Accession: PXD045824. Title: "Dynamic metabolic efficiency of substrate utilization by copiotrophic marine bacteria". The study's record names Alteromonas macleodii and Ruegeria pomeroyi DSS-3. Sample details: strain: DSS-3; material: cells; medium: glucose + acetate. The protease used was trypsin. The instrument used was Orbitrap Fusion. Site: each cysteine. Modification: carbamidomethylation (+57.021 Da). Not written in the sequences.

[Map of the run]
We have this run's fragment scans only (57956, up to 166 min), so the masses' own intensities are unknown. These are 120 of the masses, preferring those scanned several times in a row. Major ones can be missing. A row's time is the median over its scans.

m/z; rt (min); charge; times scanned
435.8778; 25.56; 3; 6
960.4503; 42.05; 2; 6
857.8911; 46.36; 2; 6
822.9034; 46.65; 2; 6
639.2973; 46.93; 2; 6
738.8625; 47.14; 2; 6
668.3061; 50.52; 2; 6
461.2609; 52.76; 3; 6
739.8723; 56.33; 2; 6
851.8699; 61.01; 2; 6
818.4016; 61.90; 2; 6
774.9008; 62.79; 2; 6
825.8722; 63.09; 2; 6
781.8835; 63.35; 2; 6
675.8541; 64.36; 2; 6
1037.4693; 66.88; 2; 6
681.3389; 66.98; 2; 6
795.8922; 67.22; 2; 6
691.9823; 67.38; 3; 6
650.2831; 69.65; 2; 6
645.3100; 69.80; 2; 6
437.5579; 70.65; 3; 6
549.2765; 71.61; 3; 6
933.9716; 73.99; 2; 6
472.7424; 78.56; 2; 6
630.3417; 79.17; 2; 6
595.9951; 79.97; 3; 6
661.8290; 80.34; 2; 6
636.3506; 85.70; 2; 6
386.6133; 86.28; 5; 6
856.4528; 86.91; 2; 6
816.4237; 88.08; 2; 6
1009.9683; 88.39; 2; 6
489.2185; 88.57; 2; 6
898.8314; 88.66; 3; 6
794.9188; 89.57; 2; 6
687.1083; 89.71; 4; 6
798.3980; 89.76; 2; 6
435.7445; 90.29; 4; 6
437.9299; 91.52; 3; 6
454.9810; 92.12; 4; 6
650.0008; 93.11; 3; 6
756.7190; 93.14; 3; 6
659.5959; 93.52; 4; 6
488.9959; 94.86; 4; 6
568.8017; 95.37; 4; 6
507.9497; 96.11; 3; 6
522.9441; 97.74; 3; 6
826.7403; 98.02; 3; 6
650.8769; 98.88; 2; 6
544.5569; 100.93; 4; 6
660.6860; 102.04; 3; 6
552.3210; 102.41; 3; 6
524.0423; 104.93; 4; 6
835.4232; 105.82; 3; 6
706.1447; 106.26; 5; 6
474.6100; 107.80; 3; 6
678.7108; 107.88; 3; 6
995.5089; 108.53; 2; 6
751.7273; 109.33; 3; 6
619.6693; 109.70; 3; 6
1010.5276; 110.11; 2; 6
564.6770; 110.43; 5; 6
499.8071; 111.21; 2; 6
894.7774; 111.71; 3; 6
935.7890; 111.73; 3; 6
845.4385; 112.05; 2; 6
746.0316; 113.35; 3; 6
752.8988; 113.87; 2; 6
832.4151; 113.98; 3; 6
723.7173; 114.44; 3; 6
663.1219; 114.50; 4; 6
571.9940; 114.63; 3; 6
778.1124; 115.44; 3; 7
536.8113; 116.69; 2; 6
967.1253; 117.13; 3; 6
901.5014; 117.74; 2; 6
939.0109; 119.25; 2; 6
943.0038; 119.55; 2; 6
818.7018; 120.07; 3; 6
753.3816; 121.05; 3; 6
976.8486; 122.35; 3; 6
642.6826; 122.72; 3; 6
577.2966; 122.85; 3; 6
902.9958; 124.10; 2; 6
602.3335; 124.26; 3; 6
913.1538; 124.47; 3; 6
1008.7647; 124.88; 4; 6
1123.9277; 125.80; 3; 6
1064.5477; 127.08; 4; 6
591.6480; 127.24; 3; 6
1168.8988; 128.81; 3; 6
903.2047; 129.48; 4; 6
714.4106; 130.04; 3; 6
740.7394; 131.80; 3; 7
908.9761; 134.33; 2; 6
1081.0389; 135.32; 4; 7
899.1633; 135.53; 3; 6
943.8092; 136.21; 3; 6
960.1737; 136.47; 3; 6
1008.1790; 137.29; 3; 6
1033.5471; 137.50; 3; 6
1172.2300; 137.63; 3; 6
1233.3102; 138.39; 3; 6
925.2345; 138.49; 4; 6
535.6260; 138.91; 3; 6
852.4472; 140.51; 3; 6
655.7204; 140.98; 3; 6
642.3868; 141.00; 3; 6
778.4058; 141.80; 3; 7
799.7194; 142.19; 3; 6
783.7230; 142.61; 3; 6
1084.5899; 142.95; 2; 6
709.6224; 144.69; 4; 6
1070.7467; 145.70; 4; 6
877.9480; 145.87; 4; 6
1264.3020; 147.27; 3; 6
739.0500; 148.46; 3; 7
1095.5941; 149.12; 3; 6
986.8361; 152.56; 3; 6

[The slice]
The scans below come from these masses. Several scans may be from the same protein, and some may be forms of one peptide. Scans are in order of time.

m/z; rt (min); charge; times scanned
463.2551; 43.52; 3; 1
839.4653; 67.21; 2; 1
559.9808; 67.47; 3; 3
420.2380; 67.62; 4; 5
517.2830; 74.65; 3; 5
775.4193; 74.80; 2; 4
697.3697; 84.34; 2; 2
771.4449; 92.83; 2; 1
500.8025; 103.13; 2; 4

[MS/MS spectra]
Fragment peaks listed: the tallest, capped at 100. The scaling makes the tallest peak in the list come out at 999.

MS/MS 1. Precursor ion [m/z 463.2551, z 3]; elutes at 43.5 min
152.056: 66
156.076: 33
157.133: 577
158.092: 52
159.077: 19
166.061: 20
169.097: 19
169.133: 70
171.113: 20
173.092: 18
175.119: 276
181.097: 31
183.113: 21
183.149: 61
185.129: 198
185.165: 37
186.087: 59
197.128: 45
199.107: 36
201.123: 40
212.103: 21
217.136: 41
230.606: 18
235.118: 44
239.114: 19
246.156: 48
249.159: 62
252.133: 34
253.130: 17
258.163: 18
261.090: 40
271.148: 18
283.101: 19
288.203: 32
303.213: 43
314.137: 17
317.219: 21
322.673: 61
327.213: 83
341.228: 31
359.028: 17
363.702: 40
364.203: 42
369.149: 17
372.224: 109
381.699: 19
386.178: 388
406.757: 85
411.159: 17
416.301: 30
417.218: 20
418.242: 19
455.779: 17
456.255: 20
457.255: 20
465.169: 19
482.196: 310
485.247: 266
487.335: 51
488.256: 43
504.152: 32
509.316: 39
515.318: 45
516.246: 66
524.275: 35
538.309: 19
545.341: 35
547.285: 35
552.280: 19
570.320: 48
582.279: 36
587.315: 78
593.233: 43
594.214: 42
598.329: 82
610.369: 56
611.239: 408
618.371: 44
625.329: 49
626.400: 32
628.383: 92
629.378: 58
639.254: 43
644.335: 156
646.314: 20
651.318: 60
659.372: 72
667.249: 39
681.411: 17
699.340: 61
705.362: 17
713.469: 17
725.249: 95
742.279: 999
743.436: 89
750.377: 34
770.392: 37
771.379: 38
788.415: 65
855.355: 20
What it could be:
1. RVAENEAMAKLR (prob. 90%)
Assignments:
175.119 → y1
288.203 → y2
416.301 → y3
487.335 → y4
618.371 → y5
327.213 → b3
456.255 → b4
699.340 → b6
158.092 → y1-NH3
457.255 → parent-H2O+++

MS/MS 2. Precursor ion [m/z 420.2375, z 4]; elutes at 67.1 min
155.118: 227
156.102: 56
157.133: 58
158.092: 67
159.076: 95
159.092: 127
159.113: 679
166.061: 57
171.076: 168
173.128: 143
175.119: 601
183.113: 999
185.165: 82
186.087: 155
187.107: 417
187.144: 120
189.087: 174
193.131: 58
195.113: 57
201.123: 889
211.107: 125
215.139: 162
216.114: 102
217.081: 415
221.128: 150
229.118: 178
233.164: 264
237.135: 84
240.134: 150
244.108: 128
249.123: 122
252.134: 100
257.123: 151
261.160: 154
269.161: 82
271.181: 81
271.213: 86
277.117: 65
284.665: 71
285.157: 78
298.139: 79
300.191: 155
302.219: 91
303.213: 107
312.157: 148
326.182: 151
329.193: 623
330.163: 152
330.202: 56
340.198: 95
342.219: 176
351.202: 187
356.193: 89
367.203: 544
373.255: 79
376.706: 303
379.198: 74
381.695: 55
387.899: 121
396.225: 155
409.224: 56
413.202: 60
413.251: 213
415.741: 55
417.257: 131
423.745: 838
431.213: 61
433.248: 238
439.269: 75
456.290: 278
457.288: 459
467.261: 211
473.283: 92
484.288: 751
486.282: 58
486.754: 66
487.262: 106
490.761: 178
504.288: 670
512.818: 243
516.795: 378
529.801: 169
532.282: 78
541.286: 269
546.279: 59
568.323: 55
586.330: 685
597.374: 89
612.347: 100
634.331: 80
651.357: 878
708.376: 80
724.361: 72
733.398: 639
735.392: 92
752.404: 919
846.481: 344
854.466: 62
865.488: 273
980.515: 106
What it could be:
1. KVGQALTDLTFSNKR (prob. 99%)
Assignments:
175.119 → y1
303.213 → y2
417.257 → y3
504.288 → y4
651.357 → y5
326.182 → y5++
752.404 → y6
376.706 → y6++
865.488 → y7
433.248 → y7++
980.515 → y8
490.761 → y8++
541.286 → y9++
413.251 → b4
484.288 → b5
597.374 → b6
158.092 → y1-NH3
486.282 → y4-H2O
487.262 → y4-NH3
634.331 → y5-NH3
532.282 → y9-H2O++
396.225 → b4-NH3
467.261 → b5-NH3
456.290 → a5
257.123 → internal-GQA
285.157 → internal-VGQ
312.157 → internal-LTD-H2O
330.163 → internal-LTD
356.193 → internal-VGQA
431.213 → internal-TDLT

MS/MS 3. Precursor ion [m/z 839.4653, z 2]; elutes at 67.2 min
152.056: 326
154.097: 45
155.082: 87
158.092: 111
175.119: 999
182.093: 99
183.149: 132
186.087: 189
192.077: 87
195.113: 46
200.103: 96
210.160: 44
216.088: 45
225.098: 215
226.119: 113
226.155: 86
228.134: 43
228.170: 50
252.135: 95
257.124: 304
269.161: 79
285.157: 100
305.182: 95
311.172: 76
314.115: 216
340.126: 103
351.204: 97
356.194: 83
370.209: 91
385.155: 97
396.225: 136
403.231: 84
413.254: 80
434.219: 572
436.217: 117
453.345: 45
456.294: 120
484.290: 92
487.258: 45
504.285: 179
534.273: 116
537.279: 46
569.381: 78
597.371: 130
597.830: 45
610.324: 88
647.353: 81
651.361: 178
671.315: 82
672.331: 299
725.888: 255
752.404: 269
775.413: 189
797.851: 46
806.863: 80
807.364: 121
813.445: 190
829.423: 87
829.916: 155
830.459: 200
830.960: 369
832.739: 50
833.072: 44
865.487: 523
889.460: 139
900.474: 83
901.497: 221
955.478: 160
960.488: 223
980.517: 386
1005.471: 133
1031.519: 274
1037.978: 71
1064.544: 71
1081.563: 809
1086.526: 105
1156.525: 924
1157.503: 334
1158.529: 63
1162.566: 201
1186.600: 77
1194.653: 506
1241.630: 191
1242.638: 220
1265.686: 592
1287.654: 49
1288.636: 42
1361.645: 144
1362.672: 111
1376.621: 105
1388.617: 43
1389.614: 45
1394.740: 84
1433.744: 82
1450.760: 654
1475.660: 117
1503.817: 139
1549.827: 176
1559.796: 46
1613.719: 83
Same neutral mass as scan 2, in a different charge state and at about the same time. Shared peaks include that scan's b5, b6, y1, y4, y5, y6, y7 and y8.
What it could be:
1. KVGQALTDLTFSNKR (prob. 99%)
Assignments:
175.119 → y1
504.285 → y4
651.361 → y5
752.404 → y6
865.487 → y7
980.517 → y8
1081.563 → y9
1194.653 → y10
597.830 → y10++
1265.686 → y11
1450.760 → y13
725.888 → y13++
1549.827 → y14
775.413 → y14++
228.170 → b2
413.254 → b4
484.290 → b5
597.371 → b6
813.445 → b8
1503.817 → b14
158.092 → y1-NH3
487.258 → y4-NH3
1064.544 → y9-NH3
1433.744 → y13-NH3
210.160 → b2-H2O
396.225 → b4-NH3
456.294 → a5
569.381 → a6
830.459 → parent-H2O++
830.960 → parent-NH3++
186.087 → internal-GQ
200.103 → internal-QA
257.124 → internal-GQA
285.157 → internal-VGQ
356.194 → internal-VGQA
370.209 → internal-GQAL

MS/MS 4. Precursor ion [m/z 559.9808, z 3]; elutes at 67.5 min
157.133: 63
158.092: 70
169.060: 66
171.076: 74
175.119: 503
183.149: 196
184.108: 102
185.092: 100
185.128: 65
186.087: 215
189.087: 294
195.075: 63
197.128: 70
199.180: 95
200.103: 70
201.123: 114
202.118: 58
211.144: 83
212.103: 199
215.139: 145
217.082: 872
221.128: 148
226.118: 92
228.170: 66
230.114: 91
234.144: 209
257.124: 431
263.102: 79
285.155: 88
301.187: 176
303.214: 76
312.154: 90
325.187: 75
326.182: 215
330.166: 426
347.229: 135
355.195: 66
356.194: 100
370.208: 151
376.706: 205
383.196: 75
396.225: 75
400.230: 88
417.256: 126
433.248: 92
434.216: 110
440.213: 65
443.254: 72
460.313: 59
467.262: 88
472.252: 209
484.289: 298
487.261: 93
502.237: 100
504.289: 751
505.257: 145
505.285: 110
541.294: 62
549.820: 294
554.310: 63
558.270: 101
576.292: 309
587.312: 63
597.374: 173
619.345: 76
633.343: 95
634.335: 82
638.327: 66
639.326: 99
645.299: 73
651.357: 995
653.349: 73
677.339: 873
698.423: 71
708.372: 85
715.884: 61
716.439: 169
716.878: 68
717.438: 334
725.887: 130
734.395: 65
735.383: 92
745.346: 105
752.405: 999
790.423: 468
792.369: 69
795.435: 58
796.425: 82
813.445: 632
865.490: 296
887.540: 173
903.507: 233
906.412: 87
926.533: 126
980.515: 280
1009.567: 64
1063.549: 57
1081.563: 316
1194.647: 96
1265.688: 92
The same neutral mass as scan 2, at another charge and at about the same time. The peaks in common include scan 2's y4, y5, y5++, y6, y6++, y7, y7++ and y8.
What it could be:
1. KVGQALTDLTFSNKR (prob. 99%)
Assignments:
175.119 → y1
303.214 → y2
417.256 → y3
504.289 → y4
651.357 → y5
326.182 → y5++
752.405 → y6
376.706 → y6++
865.490 → y7
433.248 → y7++
980.515 → y8
1081.563 → y9
1194.647 → y10
1265.688 → y11
633.343 → y11++
725.887 → y13++
228.170 → b2
484.289 → b5
597.374 → b6
698.423 → b7
813.445 → b8
926.533 → b9
158.092 → y1-NH3
400.230 → y3-NH3
487.261 → y4-NH3
634.335 → y5-NH3
734.395 → y6-H2O
735.383 → y6-NH3
1063.549 → y9-H2O
716.878 → y13-H2O++
211.144 → b2-NH3
396.225 → b4-NH3
467.262 → b5-NH3
795.435 → b8-H2O
796.425 → b8-NH3
1009.567 → b10-H2O
505.285 → b10-H2O++
554.310 → parent-NH3+++
157.133 → internal-AL-CO
185.128 → internal-AL
186.087 → internal-GQ
189.087 → internal-TD-CO
197.128 → internal-LT-H2O
200.103 → internal-QA
215.139 → internal-LT
217.082 → internal-TD
257.124 → internal-GQA
285.155 → internal-VGQ
312.154 → internal-LTD-H2O
330.166 → internal-LTD
356.194 → internal-VGQA
370.208 → internal-GQAL

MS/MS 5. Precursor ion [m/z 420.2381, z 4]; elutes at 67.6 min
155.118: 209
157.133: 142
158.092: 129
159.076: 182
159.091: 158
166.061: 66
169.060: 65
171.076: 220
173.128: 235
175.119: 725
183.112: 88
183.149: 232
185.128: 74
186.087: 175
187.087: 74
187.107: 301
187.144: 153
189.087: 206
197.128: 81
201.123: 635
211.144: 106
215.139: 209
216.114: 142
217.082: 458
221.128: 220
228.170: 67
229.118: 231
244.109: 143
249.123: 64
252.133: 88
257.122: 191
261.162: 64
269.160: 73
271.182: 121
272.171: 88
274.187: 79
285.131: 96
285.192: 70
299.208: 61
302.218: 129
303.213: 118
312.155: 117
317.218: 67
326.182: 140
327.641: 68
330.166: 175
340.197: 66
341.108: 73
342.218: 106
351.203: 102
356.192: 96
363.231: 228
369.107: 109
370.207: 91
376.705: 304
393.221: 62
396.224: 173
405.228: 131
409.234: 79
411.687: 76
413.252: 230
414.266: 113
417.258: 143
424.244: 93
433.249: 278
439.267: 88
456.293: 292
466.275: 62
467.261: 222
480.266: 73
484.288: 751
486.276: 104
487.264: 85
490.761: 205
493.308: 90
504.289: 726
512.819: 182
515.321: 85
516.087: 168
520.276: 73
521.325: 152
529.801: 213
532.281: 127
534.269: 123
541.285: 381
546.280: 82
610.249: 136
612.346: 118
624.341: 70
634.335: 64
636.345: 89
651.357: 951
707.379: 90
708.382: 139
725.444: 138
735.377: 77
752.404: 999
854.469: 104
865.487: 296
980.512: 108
The same precursor as scan 2. Shared peaks include scan 2's y5++, y6, y6++, y7, y7++, y8, y8++ and y9++.
What it could be:
1. KVGQALTDLTFSNKR (prob. 99%)
Assignments:
175.119 → y1
303.213 → y2
417.258 → y3
504.289 → y4
651.357 → y5
326.182 → y5++
752.404 → y6
376.705 → y6++
865.487 → y7
433.249 → y7++
980.512 → y8
490.761 → y8++
541.285 → y9++
228.170 → b2
285.192 → b3
413.252 → b4
484.288 → b5
158.092 → y1-NH3
486.276 → y4-H2O
487.264 → y4-NH3
634.335 → y5-NH3
735.377 → y6-NH3
424.244 → y7-H2O++
532.281 → y9-H2O++
624.341 → y11-H2O++
211.144 → b2-NH3
396.224 → b4-NH3
466.275 → b5-H2O
467.261 → b5-NH3
456.293 → a5
157.133 → internal-AL-CO
185.128 → internal-AL
186.087 → internal-GQ
187.144 → internal-LT-CO
189.087 → internal-TD-CO
197.128 → internal-LT-H2O
201.123 → internal-DL-CO
215.139 → internal-LT
217.082 → internal-TD
221.128 → internal-TF-CO
229.118 → internal-DL
249.123 → internal-TF
312.155 → internal-LTD-H2O
330.166 → internal-LTD
356.192 → internal-VGQA
370.207 → internal-GQAL

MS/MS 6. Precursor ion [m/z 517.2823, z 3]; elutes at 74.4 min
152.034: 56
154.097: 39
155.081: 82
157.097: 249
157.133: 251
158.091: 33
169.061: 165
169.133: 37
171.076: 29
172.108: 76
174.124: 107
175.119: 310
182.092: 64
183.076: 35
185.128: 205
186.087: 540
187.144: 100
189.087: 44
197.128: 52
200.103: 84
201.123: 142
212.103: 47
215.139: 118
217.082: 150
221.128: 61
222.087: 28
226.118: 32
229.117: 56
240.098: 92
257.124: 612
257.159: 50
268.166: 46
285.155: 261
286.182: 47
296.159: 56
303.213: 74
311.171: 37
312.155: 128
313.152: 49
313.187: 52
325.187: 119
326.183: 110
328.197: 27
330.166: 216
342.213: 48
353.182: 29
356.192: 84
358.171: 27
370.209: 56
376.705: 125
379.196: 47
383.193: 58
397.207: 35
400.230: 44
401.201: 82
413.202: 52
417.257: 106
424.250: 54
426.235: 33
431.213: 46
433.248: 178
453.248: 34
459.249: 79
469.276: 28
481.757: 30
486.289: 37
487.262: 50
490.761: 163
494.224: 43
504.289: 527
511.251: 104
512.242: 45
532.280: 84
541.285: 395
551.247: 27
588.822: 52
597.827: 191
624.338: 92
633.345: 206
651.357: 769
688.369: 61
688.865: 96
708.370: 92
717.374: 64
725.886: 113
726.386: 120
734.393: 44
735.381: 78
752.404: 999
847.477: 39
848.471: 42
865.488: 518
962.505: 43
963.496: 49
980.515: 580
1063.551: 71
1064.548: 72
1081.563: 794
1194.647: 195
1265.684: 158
Relative to scan 3, the neutral mass is about 128.09 Da lighter. The peaks in common include scan 3's y6, y7, y8, y9, y10, y10++, y11 and y13++. Moved by the same mass: scan 3's b4 to 285.155 (b3 here), b5 to 356.192 (b4 here), b6 to 469.276 (b5 here).
What it could be:
1. VGQALTDLTFSNKR (prob. 99%)
Assignments:
175.119 → y1
303.213 → y2
417.257 → y3
504.289 → y4
651.357 → y5
326.183 → y5++
752.404 → y6
376.705 → y6++
865.488 → y7
433.248 → y7++
980.515 → y8
490.761 → y8++
1081.563 → y9
541.285 → y9++
1194.647 → y10
597.827 → y10++
1265.684 → y11
633.345 → y11++
725.886 → y13++
157.097 → b2
285.155 → b3
356.192 → b4
469.276 → b5
688.369 → b13++
158.091 → y1-NH3
400.230 → y3-NH3
487.262 → y4-NH3
734.393 → y6-H2O
735.381 → y6-NH3
847.477 → y7-H2O
962.505 → y8-H2O
963.496 → y8-NH3
481.757 → y8-H2O++
1063.551 → y9-H2O
532.280 → y9-H2O++
588.822 → y10-H2O++
624.338 → y11-H2O++
688.865 → y12-NH3++
717.374 → y13-NH3++
257.159 → a3
328.197 → a4
157.133 → internal-AL-CO
172.108 → internal-QA-CO
185.128 → internal-AL
186.087 → internal-GQ
187.144 → internal-LT-CO
189.087 → internal-TD-CO
197.128 → internal-LT-H2O
200.103 → internal-QA
201.123 → internal-DL-CO
215.139 → internal-LT
217.082 → internal-TD
229.117 → internal-DL
257.124 → internal-GQA
312.155 → internal-LTD-H2O
313.187 → internal-QAL
330.166 → internal-LTD
370.209 → internal-GQAL
401.201 → internal-ALTD
431.213 → internal-TDLT
726.386 → y13++ 13C
1064.548 → y9-H2O 13C

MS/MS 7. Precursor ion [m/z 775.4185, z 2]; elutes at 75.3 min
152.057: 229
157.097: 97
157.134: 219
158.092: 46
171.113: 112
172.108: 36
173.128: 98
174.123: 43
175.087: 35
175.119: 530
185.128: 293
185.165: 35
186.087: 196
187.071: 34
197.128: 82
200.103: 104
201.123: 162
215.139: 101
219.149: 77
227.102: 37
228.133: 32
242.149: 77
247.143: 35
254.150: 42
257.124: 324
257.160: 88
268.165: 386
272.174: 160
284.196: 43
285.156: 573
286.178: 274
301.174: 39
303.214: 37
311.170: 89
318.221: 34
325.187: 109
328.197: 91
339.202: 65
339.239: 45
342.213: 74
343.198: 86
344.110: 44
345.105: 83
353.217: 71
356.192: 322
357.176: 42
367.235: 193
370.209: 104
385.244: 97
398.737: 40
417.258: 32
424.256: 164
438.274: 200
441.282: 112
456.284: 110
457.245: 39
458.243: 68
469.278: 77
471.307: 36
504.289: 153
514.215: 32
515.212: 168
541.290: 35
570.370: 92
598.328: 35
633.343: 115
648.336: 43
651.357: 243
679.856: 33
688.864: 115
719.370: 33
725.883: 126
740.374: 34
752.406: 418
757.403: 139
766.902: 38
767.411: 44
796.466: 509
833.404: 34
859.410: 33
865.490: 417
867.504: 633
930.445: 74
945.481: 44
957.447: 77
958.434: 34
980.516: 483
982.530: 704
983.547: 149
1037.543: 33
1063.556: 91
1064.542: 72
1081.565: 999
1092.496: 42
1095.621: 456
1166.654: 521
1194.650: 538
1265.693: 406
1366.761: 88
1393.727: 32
The same neutral mass as scan 6, in a different charge state. The peaks in common include that scan's y7, y8, y9, y9++, y10, y11, y11++ and y13++.
What it could be:
1. VGQALTDLTFSNKR (prob. 99%)
Assignments:
175.119 → y1
303.214 → y2
417.258 → y3
504.289 → y4
651.357 → y5
752.406 → y6
865.490 → y7
980.516 → y8
1081.565 → y9
541.290 → y9++
1194.650 → y10
1265.693 → y11
633.343 → y11++
725.883 → y13++
157.097 → b2
285.156 → b3
356.192 → b4
469.278 → b5
158.092 → y1-NH3
1063.556 → y9-H2O
1064.542 → y9-NH3
688.864 → y12-NH3++
679.856 → b13-NH3++
257.160 → a3
328.197 → a4
441.282 → a5
766.902 → parent-NH3++
257.124 → internal-GQA
268.165 → internal-ALT-H2O
286.178 → internal-ALT
370.209 → internal-GQAL
767.411 → parent-NH3++ 13C

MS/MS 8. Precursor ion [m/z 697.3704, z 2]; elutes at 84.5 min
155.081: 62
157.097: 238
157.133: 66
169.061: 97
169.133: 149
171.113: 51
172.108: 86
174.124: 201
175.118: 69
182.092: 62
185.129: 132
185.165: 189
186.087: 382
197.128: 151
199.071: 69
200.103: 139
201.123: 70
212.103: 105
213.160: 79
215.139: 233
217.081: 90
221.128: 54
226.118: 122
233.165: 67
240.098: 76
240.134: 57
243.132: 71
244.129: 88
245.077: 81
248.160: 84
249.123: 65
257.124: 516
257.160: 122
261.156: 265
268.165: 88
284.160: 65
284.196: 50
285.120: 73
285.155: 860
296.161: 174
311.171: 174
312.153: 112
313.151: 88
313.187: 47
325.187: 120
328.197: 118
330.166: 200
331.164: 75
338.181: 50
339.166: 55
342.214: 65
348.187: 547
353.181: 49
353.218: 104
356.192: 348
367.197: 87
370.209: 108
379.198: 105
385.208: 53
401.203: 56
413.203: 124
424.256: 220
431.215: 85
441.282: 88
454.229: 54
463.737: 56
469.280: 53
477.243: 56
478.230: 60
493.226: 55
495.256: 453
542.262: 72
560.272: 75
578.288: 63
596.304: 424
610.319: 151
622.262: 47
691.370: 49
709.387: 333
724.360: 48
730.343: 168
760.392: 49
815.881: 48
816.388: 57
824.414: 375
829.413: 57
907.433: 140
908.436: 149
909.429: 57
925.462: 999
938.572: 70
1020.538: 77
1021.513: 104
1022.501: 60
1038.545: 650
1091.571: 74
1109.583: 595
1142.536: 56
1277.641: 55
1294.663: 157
Against scan 7, this peptide measures about 156.10 Da lighter. Recurring here: scan 7's b2, b3, b4 and b5. Shifted by that mass: that scan's y3 to 261.156 (y2 here), y4 to 348.187 (y3 here), y5 to 495.256 (y4 here), y6 to 596.304 (y5 here), y7 to 709.387 (y6 here).
What it could be:
1. VGQALTDLTFSNK (prob. 99%)
Assignments:
261.156 → y2
348.187 → y3
495.256 → y4
596.304 → y5
709.387 → y6
824.414 → y7
925.462 → y8
1038.545 → y9
1109.583 → y10
1294.663 → y12
157.097 → b2
285.155 → b3
356.192 → b4
469.280 → b5
244.129 → y2-NH3
331.164 → y3-NH3
477.243 → y4-H2O
478.230 → y4-NH3
578.288 → y5-H2O
691.370 → y6-H2O
908.436 → y8-NH3
454.229 → y8-H2O++
1020.538 → y9-H2O
1021.513 → y9-NH3
1091.571 → y10-H2O
610.319 → y11-H2O++
1277.641 → y12-NH3
338.181 → b4-H2O
339.166 → b4-NH3
257.160 → a3
328.197 → a4
441.282 → a5
157.133 → internal-AL-CO
172.108 → internal-QA-CO
185.129 → internal-AL
186.087 → internal-GQ
197.128 → internal-LT-H2O
199.071 → internal-TD-H2O
200.103 → internal-QA
215.139 → internal-LT
217.081 → internal-TD
221.128 → internal-TF-CO
249.123 → internal-TF
257.124 → internal-GQA
312.153 → internal-LTD-H2O
313.187 → internal-QAL
330.166 → internal-LTD
370.209 → internal-GQAL
401.203 → internal-ALTD
431.215 → internal-TDLT

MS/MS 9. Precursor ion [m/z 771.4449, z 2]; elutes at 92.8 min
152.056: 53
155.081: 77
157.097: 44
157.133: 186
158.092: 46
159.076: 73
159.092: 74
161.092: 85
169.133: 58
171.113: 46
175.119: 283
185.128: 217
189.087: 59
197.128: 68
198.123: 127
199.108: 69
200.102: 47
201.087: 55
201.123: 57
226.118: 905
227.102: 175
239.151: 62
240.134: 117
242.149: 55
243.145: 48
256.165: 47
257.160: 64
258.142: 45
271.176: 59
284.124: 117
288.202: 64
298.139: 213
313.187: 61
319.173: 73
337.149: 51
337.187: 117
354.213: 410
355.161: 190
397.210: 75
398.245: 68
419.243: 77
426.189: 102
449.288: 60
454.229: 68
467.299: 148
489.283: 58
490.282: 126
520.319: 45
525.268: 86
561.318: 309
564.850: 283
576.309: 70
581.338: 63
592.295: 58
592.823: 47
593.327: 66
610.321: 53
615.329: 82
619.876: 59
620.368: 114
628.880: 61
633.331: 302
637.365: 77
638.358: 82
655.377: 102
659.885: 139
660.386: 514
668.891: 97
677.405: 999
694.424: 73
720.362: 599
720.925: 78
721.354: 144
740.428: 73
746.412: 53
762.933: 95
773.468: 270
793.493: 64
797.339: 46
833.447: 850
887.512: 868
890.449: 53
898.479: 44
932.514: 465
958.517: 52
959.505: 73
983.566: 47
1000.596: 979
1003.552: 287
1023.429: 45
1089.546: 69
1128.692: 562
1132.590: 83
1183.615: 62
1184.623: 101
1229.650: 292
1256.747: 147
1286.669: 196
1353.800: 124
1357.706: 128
What it could be:
1. TSPQKLNLVAAMIR (prob. 99%)
Assignments:
175.119 → y1
288.202 → y2
419.243 → y3
490.282 → y4
561.318 → y5
660.386 → y6
773.468 → y7
887.512 → y8
1000.596 → y9
1128.692 → y10
564.850 → y10++
1256.747 → y11
628.880 → y11++
1353.800 → y12
677.405 → y12++
720.925 → y13++
189.087 → b2
655.377 → b6
158.092 → y1-NH3
271.176 → y2-NH3
983.566 → y9-NH3
620.368 → y11-NH3++
668.891 → y12-NH3++
525.268 → b5-NH3
637.365 → b6-H2O
161.092 → a2
258.142 → a3
762.933 → parent-NH3++
171.113 → internal-VA
198.123 → internal-PQ-CO
226.118 → internal-PQ
242.149 → internal-VAA
257.160 → internal-QK
354.213 → internal-PQK
467.299 → internal-PQKL
581.338 → internal-PQKLN
694.424 → internal-PQKLNL

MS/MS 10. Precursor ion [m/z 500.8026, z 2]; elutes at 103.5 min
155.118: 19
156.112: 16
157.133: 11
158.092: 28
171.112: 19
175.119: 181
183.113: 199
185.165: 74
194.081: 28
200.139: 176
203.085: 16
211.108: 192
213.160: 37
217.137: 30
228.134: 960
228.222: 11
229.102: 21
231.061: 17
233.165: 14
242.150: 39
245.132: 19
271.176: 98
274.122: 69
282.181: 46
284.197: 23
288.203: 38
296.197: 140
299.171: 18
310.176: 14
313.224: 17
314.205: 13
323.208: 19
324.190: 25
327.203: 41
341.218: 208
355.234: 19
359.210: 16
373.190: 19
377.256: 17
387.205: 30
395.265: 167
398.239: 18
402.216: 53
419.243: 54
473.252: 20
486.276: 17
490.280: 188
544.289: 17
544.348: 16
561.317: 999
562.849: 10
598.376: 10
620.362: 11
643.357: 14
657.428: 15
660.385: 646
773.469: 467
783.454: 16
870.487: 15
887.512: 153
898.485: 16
Against scan 9, the neutral mass is about 541.28 Da lighter. The peaks in common include that scan's y1, y2, y3, y4, y5, y6, y7 and y8.
What it could be:
1. LNLVAAMIR (prob. 99%)
Assignments:
175.119 → y1
288.203 → y2
419.243 → y3
490.280 → y4
561.317 → y5
660.385 → y6
773.469 → y7
887.512 → y8
228.134 → b2
341.218 → b3
158.092 → y1-NH3
271.176 → y2-NH3
402.216 → y3-NH3
473.252 → y4-NH3
544.289 → y5-NH3
643.357 → y6-NH3
870.487 → y8-NH3
211.108 → b2-NH3
323.208 → b3-H2O
324.190 → b3-NH3
200.139 → a2
313.224 → a3
171.112 → internal-VA
185.165 → internal-LV-CO
203.085 → internal-AM
213.160 → internal-LV
217.137 → internal-MI-CO
242.150 → internal-VAA
245.132 → internal-MI
274.122 → internal-AAM
284.197 → internal-LVA
327.203 → internal-NLV
355.234 → internal-LVAA
373.190 → internal-VAAM
387.205 → internal-AAMI
398.239 → internal-NLVA

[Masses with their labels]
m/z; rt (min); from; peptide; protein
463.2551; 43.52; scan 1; RVAENEAMAKLR; rplV
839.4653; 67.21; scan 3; KVGQALTDLTFSNKR; rplV
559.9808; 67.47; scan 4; KVGQALTDLTFSNKR; rplV
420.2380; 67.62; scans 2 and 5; KVGQALTDLTFSNKR; rplV
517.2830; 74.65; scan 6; VGQALTDLTFSNKR; rplV
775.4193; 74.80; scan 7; VGQALTDLTFSNKR; rplV
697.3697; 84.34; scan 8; VGQALTDLTFSNK; rplV
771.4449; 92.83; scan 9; TSPQKLNLVAAMIR; rplV
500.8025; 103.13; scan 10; LNLVAAMIR; rplV

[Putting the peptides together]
- Scans 1, 2, 3, 4, 5, 6, 7, 8, 9 and 10: 6 peptides of Large ribosomal subunit protein uL22 (rplV, Q5LW57). These scans cover residues 9-20, 24-37 and 40-54 of its 126 residues.